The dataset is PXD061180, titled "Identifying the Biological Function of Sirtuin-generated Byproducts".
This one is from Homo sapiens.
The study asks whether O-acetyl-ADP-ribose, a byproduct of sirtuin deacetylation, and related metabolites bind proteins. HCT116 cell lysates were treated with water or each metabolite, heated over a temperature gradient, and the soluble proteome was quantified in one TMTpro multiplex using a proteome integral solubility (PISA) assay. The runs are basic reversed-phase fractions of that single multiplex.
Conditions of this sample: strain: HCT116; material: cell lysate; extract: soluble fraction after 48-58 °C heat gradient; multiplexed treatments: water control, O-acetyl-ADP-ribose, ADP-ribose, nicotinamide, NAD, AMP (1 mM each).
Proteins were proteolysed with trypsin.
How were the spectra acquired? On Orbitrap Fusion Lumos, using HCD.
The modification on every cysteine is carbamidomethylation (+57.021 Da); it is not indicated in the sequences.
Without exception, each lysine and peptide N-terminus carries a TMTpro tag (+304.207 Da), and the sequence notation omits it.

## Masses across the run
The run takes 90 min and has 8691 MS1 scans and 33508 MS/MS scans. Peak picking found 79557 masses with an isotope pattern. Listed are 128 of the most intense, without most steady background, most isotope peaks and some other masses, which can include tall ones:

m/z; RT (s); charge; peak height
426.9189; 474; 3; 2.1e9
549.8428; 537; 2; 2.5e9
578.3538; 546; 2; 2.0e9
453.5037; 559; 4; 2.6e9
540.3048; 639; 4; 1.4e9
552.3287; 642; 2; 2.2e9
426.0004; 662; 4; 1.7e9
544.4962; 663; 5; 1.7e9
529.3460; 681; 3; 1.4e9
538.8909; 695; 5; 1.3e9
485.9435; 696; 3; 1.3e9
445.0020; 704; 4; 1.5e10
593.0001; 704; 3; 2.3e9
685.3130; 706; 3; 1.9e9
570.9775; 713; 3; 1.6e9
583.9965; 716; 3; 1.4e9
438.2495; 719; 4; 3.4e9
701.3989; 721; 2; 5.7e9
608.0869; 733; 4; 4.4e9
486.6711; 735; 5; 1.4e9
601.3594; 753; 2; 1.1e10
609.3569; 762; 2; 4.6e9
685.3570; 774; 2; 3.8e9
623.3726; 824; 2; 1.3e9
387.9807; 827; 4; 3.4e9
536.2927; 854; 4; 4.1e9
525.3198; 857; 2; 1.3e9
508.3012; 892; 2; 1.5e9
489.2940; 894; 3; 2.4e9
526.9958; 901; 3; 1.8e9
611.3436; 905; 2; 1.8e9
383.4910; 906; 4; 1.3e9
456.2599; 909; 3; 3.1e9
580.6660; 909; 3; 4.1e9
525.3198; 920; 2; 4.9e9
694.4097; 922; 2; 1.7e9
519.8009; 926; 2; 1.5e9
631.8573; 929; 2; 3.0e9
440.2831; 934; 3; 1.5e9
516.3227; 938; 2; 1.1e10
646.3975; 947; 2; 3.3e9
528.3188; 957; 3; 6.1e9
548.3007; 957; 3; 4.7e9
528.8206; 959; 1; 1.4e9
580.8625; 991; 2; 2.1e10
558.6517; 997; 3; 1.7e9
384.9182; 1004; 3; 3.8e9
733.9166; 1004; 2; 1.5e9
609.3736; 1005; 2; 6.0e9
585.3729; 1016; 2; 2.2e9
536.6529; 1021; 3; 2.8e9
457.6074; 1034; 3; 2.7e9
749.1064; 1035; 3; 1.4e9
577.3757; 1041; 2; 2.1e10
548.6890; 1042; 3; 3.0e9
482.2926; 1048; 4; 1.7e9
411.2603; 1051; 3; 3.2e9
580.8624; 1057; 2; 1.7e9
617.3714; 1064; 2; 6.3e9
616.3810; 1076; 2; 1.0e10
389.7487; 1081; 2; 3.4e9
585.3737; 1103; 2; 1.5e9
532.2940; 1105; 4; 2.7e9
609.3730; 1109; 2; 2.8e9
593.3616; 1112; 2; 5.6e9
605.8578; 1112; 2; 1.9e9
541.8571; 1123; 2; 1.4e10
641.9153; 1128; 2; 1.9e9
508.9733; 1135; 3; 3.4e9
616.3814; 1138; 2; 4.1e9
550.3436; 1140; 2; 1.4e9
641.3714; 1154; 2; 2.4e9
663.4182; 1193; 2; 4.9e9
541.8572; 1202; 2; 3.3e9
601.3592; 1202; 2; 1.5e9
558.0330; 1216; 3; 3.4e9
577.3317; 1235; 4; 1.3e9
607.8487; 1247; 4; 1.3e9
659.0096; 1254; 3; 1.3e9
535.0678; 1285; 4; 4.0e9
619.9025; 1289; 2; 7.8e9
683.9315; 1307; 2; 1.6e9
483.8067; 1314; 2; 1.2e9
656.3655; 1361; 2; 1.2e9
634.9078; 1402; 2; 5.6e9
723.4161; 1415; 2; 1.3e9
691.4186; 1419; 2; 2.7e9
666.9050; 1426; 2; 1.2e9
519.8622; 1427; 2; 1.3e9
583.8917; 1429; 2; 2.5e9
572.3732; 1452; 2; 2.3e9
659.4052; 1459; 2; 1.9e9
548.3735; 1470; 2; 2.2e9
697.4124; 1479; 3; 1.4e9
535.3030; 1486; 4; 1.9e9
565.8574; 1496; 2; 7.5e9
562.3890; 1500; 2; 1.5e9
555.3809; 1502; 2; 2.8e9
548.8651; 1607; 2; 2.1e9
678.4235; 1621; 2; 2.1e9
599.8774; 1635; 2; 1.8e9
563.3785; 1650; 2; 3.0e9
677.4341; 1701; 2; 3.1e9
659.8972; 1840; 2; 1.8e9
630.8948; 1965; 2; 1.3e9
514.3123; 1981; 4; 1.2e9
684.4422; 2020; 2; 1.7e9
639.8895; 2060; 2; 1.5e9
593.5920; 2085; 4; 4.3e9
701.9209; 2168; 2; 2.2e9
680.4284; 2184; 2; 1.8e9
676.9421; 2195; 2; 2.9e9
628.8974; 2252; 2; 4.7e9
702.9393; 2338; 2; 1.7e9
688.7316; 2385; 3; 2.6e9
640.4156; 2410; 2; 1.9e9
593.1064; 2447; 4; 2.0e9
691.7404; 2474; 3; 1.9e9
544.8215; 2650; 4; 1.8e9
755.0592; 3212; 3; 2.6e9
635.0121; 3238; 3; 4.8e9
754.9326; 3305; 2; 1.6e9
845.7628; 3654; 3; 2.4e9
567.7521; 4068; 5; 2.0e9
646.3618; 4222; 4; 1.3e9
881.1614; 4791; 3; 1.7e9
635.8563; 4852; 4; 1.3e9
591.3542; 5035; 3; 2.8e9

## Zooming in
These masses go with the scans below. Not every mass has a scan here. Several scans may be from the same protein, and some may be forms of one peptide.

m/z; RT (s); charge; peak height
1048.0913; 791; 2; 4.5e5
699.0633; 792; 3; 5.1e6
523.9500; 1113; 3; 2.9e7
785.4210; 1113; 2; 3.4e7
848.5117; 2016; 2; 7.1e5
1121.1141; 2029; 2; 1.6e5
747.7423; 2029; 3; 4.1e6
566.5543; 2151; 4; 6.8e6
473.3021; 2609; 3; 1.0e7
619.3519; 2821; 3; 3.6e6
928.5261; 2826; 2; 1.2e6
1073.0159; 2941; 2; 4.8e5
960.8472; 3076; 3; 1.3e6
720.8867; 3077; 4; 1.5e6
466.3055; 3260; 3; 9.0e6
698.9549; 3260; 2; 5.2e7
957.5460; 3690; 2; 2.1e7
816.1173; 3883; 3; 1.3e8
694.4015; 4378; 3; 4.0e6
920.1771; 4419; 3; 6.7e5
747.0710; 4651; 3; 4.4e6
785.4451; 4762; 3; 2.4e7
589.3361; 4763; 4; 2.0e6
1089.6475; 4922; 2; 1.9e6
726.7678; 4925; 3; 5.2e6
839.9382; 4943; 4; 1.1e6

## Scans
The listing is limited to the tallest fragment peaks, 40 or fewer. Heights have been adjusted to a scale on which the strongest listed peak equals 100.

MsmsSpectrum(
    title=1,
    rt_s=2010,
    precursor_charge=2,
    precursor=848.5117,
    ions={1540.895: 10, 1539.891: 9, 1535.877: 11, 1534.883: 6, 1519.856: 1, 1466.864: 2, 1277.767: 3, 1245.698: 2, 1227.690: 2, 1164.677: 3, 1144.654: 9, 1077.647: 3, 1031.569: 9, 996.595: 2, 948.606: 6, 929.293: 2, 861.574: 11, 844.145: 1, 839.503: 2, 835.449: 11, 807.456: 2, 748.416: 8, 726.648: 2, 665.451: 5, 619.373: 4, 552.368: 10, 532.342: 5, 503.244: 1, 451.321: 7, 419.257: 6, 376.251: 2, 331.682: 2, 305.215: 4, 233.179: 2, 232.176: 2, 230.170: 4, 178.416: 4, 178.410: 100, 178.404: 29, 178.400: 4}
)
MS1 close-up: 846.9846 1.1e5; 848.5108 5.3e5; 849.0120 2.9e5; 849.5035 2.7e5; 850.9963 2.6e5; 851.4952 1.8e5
Peptide call: NLSESPVITK (high, 99%)
Peak annotations: cleaved tag = 305.215, b1 = 419.257, y1 = 451.321, b2 = 532.342, y2 = 552.368, b3 = 619.373, y3 = 665.451, b4 = 748.416, a5 = 807.456, b5 = 835.449, precursor-H2O²⁺ = 839.503, y5 = 861.574, y6 = 948.606, b7 = 1031.569, y7 = 1077.647, b8 = 1144.654, y8 = 1164.677, b9-H2O = 1227.690, b9 = 1245.698, y9 = 1277.767

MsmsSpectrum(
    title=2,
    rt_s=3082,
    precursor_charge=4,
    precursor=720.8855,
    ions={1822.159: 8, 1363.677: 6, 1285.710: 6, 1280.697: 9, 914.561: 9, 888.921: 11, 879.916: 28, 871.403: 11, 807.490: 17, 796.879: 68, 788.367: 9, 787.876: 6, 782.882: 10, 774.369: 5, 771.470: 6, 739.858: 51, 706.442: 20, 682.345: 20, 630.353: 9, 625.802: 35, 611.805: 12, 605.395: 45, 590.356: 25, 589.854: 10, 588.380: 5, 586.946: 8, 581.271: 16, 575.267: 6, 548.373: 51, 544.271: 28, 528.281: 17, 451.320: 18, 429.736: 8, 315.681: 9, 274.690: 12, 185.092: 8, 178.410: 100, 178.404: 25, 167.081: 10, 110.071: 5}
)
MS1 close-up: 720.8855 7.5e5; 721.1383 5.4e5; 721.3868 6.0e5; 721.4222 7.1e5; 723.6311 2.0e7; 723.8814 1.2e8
Peptide call: TSHVENDYIDNPSLALTTGPK (high, 99%)
Peak annotations: imm. H = 110.071, internal PS-H2O = 167.081, internal PS = 185.092, y2²⁺ = 274.690, b3²⁺ = 315.681, b5²⁺ = 429.736, y1 = 451.320, b7²⁺ = 544.271, y2 = 548.373, y3 = 605.395, b8²⁺ = 625.802, b3 = 630.353, b9²⁺ = 682.345, y4 = 706.442, b10²⁺ = 739.858, b11-H2O²⁺ = 787.876, b11-NH3²⁺ = 788.367, b11²⁺ = 796.879, y5 = 807.490, b13-H2O²⁺ = 879.916, b13²⁺ = 888.921, b9 = 1363.677

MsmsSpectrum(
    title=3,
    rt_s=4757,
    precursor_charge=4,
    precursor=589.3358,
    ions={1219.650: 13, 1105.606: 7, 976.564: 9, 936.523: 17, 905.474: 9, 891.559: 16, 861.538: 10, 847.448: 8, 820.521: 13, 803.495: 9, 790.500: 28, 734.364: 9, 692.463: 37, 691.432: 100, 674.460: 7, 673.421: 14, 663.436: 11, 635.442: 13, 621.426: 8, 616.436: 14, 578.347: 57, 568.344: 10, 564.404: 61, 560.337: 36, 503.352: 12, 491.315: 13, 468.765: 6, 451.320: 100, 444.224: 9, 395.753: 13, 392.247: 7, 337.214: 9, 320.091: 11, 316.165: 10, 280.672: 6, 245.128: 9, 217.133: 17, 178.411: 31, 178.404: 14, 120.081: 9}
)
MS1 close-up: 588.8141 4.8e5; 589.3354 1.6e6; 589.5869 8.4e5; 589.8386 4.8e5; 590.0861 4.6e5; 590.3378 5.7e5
Peptide call: SVSLVADENPFAQGALK (high, 99%)
Peak annotations: imm. F = 120.081, internal PF-CO = 217.133, internal PF = 245.128, internal PFA = 316.165, b1 = 392.247, internal PFAQ = 444.224, y1 = 451.320, b2 = 491.315, b3-H2O = 560.337, y2 = 564.404, y8²⁺ = 568.344, b3 = 578.347, y3 = 635.442, a4 = 663.436, b4-H2O = 673.421, b4 = 691.432, y4 = 692.463, b5 = 790.500, y5-NH3 = 803.495, y5 = 820.521, b6 = 861.538, y6 = 891.559, b7 = 976.564, b8 = 1105.606, b9 = 1219.650

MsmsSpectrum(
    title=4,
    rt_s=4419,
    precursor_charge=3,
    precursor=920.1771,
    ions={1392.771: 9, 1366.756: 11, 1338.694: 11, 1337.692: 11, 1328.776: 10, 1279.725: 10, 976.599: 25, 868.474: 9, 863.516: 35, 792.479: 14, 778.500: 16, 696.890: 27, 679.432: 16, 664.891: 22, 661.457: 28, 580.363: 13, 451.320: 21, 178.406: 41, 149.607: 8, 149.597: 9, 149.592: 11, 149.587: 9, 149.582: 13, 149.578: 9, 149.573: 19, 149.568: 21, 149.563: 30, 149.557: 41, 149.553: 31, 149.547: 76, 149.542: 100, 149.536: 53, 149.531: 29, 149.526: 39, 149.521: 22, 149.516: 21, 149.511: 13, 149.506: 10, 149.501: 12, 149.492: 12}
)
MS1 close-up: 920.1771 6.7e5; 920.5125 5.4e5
Peptide call: ISSSLAIM[Oxidation]GVSPPM[Oxidation]SSVVVEK (fairly high, 90%)
Peak annotations: y1 = 451.320, y2 = 580.363, y10-CH4SO²⁺ = 664.891, y3 = 679.432, y10²⁺ = 696.890, y4 = 778.500, b5 = 792.479, b6 = 863.516, b7 = 976.599, b10 = 1279.725, y10-CH4SO = 1328.776, b11 = 1366.756, y10 = 1392.771

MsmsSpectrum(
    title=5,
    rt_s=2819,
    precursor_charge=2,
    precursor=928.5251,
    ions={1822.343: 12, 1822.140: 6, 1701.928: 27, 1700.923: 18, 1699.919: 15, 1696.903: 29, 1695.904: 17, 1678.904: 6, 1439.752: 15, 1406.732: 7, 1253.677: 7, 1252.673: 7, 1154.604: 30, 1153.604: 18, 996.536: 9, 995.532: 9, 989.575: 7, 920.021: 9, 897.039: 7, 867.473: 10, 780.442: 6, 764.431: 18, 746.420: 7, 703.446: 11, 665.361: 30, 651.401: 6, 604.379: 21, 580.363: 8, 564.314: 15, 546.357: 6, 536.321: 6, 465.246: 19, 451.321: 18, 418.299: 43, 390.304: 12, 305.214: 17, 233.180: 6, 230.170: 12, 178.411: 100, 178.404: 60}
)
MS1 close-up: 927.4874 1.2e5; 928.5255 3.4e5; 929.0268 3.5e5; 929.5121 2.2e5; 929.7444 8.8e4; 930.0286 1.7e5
Peptide call: LWVGTGASEAEK (high, 99%)
Peak annotations: cleaved tag = 305.214, a1 = 390.304, b1 = 418.299, y1 = 451.321, y2 = 580.363, b2 = 604.379, y3 = 651.401, b3 = 703.446, y4 = 780.442, y5 = 867.473, b7 = 989.575, y7 = 995.532, y7 13C = 996.536, y9 = 1153.604, y10 = 1252.673, y10 13C = 1253.677

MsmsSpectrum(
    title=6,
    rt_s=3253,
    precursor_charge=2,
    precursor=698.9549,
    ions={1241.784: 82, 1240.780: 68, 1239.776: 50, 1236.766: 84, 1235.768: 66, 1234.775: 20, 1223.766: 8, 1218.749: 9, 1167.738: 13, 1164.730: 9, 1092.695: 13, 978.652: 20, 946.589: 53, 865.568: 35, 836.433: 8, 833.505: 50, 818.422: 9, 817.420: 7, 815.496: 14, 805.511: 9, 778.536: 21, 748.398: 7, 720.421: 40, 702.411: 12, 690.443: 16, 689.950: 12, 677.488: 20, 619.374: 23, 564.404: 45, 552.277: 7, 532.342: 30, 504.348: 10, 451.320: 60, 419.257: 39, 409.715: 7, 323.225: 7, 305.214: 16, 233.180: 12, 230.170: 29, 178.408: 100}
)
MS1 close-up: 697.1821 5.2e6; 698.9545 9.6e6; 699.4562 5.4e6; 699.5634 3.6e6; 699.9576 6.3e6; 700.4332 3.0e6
Peptide call: NLSTILK (high, 99%)
Peak annotations: cleaved tag = 305.214, b1 = 419.257, y1 = 451.320, a2 = 504.348, b2 = 532.342, y2 = 564.404, b3 = 619.374, y3 = 677.488, precursor-H2O²⁺ = 689.950, precursor-NH3²⁺ = 690.443, b4-H2O = 702.411, b4 = 720.421, y4 = 778.536, a5 = 805.511, b5-H2O = 815.496, b5 = 833.505, y5 = 865.568, b6 = 946.589, y6 = 978.652

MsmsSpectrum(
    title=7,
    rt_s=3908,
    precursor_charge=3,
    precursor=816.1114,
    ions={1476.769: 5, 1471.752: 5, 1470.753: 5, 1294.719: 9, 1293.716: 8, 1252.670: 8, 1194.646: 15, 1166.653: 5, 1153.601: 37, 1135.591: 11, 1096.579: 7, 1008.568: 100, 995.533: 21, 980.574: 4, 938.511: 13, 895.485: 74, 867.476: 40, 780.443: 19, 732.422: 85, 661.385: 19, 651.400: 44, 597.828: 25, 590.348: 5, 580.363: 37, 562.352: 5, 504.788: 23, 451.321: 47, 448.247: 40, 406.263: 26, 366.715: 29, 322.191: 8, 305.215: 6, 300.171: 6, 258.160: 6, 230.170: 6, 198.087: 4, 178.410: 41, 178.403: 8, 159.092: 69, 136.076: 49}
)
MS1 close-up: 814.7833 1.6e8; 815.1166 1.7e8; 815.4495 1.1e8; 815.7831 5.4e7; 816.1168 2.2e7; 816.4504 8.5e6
Against scan 5, the neutral mass is about 590.28 Da heavier. The peaks in common include that scan's y1, y2, y3, y4, y5, y7, y9 and y10. Moved by the same mass: that scan's b1 to 1008.568 (b7 here), b2 to 1194.646 (b8 here), b3 to 1293.716 (b9 here).
Peptide call: TPSAAYLWVGTGASEAEK (high, 99%)
Peak annotations: imm. Y = 136.076, imm. W = 159.092, internal LW = 300.171, cleaved tag = 305.215, b1 = 406.263, y1 = 451.321, a3 = 562.352, y2 = 580.363, b3 = 590.348, y3 = 651.400, b4 = 661.385, b5 = 732.422, y4 = 780.443, y5 = 867.476, b6 = 895.485, y6 = 938.511, a7 = 980.574, y7 = 995.533, b7 = 1008.568, y8 = 1096.579, y9-H2O = 1135.591, y9 = 1153.601, a8 = 1166.653, b8 = 1194.646, y10 = 1252.670, b9 = 1293.716, b9 13C = 1294.719

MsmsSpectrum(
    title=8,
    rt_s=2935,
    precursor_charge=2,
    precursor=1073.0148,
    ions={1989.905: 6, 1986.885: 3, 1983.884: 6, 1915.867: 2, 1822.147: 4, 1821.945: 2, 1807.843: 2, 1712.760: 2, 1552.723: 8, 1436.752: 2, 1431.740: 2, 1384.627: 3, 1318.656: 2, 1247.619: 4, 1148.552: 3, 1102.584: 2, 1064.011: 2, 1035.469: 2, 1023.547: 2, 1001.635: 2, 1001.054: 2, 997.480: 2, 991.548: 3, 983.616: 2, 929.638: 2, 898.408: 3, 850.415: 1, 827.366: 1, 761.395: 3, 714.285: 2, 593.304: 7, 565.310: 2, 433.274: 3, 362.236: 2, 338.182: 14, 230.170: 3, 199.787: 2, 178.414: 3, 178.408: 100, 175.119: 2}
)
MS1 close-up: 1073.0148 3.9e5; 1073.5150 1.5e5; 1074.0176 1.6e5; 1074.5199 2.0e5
Peptide call: GACPAGGCLVALTCDYR (high, 99%)
Peak annotations: y1 = 175.119, y2 = 338.182, b1 = 362.236, b2 = 433.274, a3 = 565.310, b3 = 593.304, y5 = 714.285, b5 = 761.395, y6 = 827.366, y7 = 898.408, y8 = 997.480, b8 = 1035.469, precursor-H2O²⁺ = 1064.011, b9 = 1148.552, b10 = 1247.619, b11 = 1318.656, y12 = 1384.627, b12 = 1431.740, y14 = 1552.723, y15 = 1712.760, b15 = 1807.843

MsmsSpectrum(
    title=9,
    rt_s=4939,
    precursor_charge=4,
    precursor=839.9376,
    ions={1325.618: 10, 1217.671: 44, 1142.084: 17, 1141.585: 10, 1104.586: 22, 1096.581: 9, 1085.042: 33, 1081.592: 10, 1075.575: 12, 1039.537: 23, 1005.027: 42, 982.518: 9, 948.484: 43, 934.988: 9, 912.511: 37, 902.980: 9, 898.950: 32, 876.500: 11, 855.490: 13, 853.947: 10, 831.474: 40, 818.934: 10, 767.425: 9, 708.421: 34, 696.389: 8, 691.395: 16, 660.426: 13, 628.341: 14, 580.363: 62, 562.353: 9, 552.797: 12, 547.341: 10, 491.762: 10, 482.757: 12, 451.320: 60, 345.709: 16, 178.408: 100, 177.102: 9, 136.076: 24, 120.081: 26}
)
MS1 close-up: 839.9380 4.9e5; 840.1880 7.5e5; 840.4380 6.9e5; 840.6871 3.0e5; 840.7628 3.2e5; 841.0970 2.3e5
Peptide call: EILTDNNIPHGQCVICLYGFQEK (high, 99%)
Peak annotations: imm. F = 120.081, imm. Y = 136.076, y3-H2O²⁺ = 345.709, y1 = 451.320, b2 = 547.341, y2-H2O = 562.353, y2 = 580.363, b3 = 660.426, y3-NH3 = 691.395, y3 = 708.421, b12²⁺ = 818.934, y4 = 855.490, b5 = 876.500, b13²⁺ = 898.950, y5 = 912.511, b14²⁺ = 948.484, b15²⁺ = 1005.027, y6 = 1075.575, b16²⁺ = 1085.042, b7 = 1104.586, b17²⁺ = 1141.585, b17²⁺ 13C = 1142.084, b8 = 1217.671
Likely co-fragmented peptide: DLYANTVLSGGTTMYPGIADR (3+, m/z 840.43): y6 = 628.341, b3 = 696.389, b4 = 767.425, b6 = 982.518, b7 = 1081.592, y13 = 1325.618

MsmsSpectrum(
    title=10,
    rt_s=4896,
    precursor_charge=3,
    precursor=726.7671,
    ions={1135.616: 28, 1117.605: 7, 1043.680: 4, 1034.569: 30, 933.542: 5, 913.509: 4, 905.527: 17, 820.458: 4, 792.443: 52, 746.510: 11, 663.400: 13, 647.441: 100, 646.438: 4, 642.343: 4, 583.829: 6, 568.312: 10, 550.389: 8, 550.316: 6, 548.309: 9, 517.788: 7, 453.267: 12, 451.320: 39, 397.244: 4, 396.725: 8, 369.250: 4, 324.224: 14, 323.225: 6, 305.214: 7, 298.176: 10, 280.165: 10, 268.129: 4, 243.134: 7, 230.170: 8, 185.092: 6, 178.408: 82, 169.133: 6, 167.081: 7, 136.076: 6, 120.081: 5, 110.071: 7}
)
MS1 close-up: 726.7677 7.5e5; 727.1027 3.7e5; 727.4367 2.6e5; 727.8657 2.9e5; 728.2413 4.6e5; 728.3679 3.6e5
Peptide call: STGLELETPSLVPVK (high, 99%)
Peak annotations: internal PS-H2O = 167.081, internal PS = 185.092, internal LE = 243.134, internal PSL-H2O = 280.165, internal PSL = 298.176, cleaved tag = 305.214, y3²⁺ = 324.224, internal PSLV = 397.244, y1 = 451.320, b3 = 550.316, y2 = 550.389, y3 = 647.441, b4 = 663.400, y4 = 746.510, b5 = 792.443, b6 = 905.527, b7 = 1034.569, y7 = 1043.680, b8-H2O = 1117.605, b8 = 1135.616

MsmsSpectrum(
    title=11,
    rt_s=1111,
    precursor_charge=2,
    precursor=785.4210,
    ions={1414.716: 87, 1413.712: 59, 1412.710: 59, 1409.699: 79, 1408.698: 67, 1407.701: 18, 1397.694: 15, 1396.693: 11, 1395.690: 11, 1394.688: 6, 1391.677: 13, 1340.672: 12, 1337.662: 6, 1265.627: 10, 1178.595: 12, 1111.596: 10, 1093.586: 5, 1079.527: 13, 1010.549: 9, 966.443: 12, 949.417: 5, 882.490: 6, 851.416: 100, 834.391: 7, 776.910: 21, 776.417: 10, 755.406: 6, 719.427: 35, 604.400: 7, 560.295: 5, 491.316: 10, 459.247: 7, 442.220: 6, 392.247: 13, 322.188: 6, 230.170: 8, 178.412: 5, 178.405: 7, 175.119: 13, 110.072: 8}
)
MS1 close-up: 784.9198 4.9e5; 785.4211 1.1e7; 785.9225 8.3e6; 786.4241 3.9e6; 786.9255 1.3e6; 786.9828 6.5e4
Peptide call: SVIDYQTHFR (high, 99%)
Peak annotations: imm. H = 110.072, y1 = 175.119, y2 = 322.188, b1 = 392.247, y3-NH3 = 442.220, y3 = 459.247, b2 = 491.316, y4 = 560.295, b3 = 604.400, b4 = 719.427, precursor-H2O²⁺ = 776.417, precursor-NH3²⁺ = 776.910, y6-NH3 = 834.391, y6 = 851.416, b5 = 882.490, y7-NH3 = 949.417, y7 = 966.443, b6 = 1010.549, y8 = 1079.527, b7-H2O = 1093.586, b7 = 1111.596, y9 = 1178.595

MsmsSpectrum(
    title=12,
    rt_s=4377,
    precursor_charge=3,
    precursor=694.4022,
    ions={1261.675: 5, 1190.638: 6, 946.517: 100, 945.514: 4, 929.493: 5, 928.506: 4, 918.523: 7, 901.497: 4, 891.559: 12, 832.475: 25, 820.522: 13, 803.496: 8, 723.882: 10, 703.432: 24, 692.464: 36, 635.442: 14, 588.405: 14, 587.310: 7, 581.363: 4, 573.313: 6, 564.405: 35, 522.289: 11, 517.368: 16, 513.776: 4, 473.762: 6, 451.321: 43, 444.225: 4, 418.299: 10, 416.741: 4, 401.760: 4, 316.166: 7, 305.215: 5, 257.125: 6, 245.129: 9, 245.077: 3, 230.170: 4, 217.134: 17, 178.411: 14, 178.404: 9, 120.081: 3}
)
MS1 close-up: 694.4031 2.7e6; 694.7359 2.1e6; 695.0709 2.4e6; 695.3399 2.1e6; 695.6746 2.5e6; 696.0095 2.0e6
Against scan 3, this peptide measures about 273.13 Da lighter. Shared peaks include that scan's y1, y2, y3, y4, y5 and y6. Shifted by that mass: scan 3's b4 to 418.299 (b1 here), b5 to 517.368 (b2 here), b6 to 588.405 (b3 here), b7 to 703.432 (b4 here), b8 to 832.475 (b5 here).
Peptide call: LVADENPFAQGALK (high, 99%)
Peak annotations: imm. F = 120.081, internal PF-CO = 217.134, internal DE = 245.077, internal PF = 245.129, internal AQG = 257.125, cleaved tag = 305.215, internal PFA = 316.166, b1 = 418.299, internal PFAQ = 444.225, y1 = 451.321, b2 = 517.368, y2 = 564.405, b3 = 588.405, y3 = 635.442, y4 = 692.464, b4 = 703.432, y5-NH3 = 803.496, y5 = 820.522, b5 = 832.475, y6 = 891.559, a6 = 918.523, b6-H2O = 928.506, b6-NH3 = 929.493, b6 = 946.517, b8 = 1190.638, b9 = 1261.675

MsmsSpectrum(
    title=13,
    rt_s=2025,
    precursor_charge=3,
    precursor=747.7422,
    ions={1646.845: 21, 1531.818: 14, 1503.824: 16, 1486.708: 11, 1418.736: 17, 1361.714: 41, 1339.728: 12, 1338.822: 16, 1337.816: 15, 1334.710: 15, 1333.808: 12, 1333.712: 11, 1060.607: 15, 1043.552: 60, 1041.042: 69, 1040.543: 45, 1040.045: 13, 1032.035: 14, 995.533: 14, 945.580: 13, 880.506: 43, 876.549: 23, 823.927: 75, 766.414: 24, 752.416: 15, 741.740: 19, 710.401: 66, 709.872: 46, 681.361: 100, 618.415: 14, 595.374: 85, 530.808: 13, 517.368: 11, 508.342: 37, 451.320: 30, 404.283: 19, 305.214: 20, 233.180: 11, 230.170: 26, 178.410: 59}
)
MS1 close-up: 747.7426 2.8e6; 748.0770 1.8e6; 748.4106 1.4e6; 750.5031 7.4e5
Peptide call: NRPTSISWDGLDSGK (high, 99%)
Peak annotations: cleaved tag = 305.214, y1 = 451.320, y2 = 508.342, b7²⁺ = 530.808, y3 = 595.374, b9²⁺ = 681.361, b10²⁺ = 709.872, y4 = 710.401, precursor-H2O³⁺ = 741.740, b11²⁺ = 766.414, b12²⁺ = 823.927, y6 = 880.506, y7 = 995.533, b7 = 1060.607, a9 = 1333.712, a9 13C = 1334.710, b9 = 1361.714, b10 = 1418.736, a11 = 1503.824, b11 = 1531.818, b12 = 1646.845

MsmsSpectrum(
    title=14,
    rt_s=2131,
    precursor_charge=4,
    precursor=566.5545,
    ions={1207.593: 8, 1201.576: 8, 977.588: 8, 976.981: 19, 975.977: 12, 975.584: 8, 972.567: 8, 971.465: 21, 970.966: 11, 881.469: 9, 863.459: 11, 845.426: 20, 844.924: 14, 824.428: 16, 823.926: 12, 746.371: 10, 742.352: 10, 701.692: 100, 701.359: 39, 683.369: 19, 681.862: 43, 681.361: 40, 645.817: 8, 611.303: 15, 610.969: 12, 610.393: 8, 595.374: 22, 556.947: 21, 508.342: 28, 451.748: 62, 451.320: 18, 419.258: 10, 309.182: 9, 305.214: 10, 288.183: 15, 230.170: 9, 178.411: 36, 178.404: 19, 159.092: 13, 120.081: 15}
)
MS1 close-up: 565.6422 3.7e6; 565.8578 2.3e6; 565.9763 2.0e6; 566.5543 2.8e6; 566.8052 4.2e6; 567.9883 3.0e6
Relative to scan 13, this peptide measures about 21.98 Da heavier. Recurring here: scan 13's b9²⁺, y1, y2 and y3.
Peptide call: NRPTSISWDGLDSGK with a sodium ion in place of a proton (+21.982 Da); the site is not settled (fairly high, 90%)
Peak annotations: imm. W = 159.092, b2²⁺ = 288.183, cleaved tag = 305.214, b1 = 419.258, y1 = 451.320, y6²⁺ = 451.748, y2 = 508.342, y3 = 595.374, y9²⁺ = 645.817, b9²⁺ = 681.361, b9²⁺ 13C = 681.862, b10-NH3²⁺ = 701.359, y13²⁺ = 844.924, y13²⁺ 13C = 845.426

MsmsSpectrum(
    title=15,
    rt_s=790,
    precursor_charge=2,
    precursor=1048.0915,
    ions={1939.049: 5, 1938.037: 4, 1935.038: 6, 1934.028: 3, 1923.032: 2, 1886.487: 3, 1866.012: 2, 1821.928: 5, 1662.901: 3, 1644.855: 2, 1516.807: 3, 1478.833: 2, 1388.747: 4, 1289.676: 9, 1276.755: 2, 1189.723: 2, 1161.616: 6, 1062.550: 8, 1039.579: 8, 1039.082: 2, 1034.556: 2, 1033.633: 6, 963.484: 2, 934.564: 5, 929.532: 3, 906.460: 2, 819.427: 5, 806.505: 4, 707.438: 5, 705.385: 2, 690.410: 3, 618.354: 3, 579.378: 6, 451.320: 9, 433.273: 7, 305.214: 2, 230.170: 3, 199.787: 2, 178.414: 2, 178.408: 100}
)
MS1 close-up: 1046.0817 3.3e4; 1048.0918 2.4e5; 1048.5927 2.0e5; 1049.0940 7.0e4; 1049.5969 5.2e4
Peptide call: QGQSNSGVVQVQQK (high, 99%)
Peak annotations: cleaved tag = 305.214, b1 = 433.273, y1 = 451.320, y2 = 579.378, b3 = 618.354, y3-NH3 = 690.410, b4 = 705.385, y3 = 707.438, y4 = 806.505, b5 = 819.427, b6 = 906.460, y5 = 934.564, b7 = 963.484, y6 = 1033.633, a8 = 1034.556, precursor-H2O²⁺ = 1039.082, precursor-NH3²⁺ = 1039.579, b8 = 1062.550, b9 = 1161.616, y8 = 1189.723, y9 = 1276.755, b10 = 1289.676, b11 = 1388.747, b12 = 1516.807, b13 = 1644.855, y13 = 1662.901

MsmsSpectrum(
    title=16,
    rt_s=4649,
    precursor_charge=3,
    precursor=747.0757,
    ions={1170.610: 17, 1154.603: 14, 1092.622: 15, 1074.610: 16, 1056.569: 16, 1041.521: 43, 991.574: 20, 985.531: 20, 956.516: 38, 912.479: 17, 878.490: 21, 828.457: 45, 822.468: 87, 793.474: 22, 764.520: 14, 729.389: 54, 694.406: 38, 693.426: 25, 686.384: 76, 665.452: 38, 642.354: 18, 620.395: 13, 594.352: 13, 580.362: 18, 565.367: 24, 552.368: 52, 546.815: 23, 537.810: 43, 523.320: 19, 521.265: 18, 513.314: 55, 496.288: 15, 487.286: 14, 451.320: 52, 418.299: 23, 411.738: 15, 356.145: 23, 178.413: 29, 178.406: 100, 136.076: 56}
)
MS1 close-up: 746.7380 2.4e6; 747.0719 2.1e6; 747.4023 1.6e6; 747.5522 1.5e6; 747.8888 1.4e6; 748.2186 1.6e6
Peptide call: LFQEYANLQVSEPQIR (high, 99%)
Peak annotations: imm. Y = 136.076, b1 = 418.299, y4-NH3 = 496.288, y4 = 513.314, b2 = 565.367, y5 = 642.354, b3 = 693.426, y6 = 729.389, b4 = 822.468, y7 = 828.457, y8 = 956.516, b5 = 985.531, b6 = 1056.569, b7 = 1170.610

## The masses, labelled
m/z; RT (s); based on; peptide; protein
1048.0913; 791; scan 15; QGQSNSGVVQVQQK; BPTF
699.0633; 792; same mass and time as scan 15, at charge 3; QGQSNSGVVQVQQK; BPTF
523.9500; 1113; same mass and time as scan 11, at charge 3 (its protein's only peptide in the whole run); SVIDYQTHFR; TMED7 (or a close relative) (rests on one peptide)
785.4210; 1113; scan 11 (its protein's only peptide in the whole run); SVIDYQTHFR; TMED7 (or a close relative) (rests on one peptide)
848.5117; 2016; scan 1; NLSESPVITK; BPTF
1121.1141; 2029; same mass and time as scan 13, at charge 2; NRPTSISWDGLDSGK; PEBP1
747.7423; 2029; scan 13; NRPTSISWDGLDSGK; PEBP1
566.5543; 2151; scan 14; NRPTSISWDGLDSGK + a sodium ion in place of a proton (+21.982 Da) (site open); PEBP1
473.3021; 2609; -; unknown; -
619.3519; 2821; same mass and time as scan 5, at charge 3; LWVGTGASEAEK; GSN
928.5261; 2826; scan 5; LWVGTGASEAEK; GSN
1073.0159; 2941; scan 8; GACPAGGCLVALTCDYR; ECI1
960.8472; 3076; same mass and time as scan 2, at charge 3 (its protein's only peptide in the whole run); TSHVENDYIDNPSLALTTGPK; SPRY4 (rests on one peptide)
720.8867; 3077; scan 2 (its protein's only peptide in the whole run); TSHVENDYIDNPSLALTTGPK; SPRY4 (rests on one peptide)
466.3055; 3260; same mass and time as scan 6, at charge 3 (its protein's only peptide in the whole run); NLSTILK; RAD1 (rests on one peptide)
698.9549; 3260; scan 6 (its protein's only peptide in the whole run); NLSTILK; RAD1 (rests on one peptide)
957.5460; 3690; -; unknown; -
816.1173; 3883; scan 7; TPSAAYLWVGTGASEAEK; GSN
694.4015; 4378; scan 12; LVADENPFAQGALK; GSN
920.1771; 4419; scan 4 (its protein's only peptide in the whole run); ISSSLAIM[Oxidation]GVSPPM[Oxidation]SSVVVEK; POC5 (rests on one peptide)
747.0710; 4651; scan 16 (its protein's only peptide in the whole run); LFQEYANLQVSEPQIR; POGLUT2 (rests on one peptide)
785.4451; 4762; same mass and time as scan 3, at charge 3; SVSLVADENPFAQGALK; GSN
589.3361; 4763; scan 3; SVSLVADENPFAQGALK; GSN
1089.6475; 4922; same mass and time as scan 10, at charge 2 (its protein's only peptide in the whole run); STGLELETPSLVPVK; PPP1R10 (rests on one peptide)
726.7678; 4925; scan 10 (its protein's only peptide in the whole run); STGLELETPSLVPVK; PPP1R10 (rests on one peptide)
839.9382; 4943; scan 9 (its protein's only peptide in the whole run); EILTDNNIPHGQCVICLYGFQEK; RNF25 (rests on one peptide)

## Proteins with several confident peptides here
- Scans 1 and 15: 2 peptides of Nucleosome-remodeling factor subunit BPTF (BPTF, Q12830). These scans cover residues 1227-1236 and 2120-2133 of its 3046 residues.
- Scans 3, 5, 7 and 12: 4 peptides of Gelsolin (GSN, P06396). These scans cover residues 311-327 and 598-615 of its 782 residues.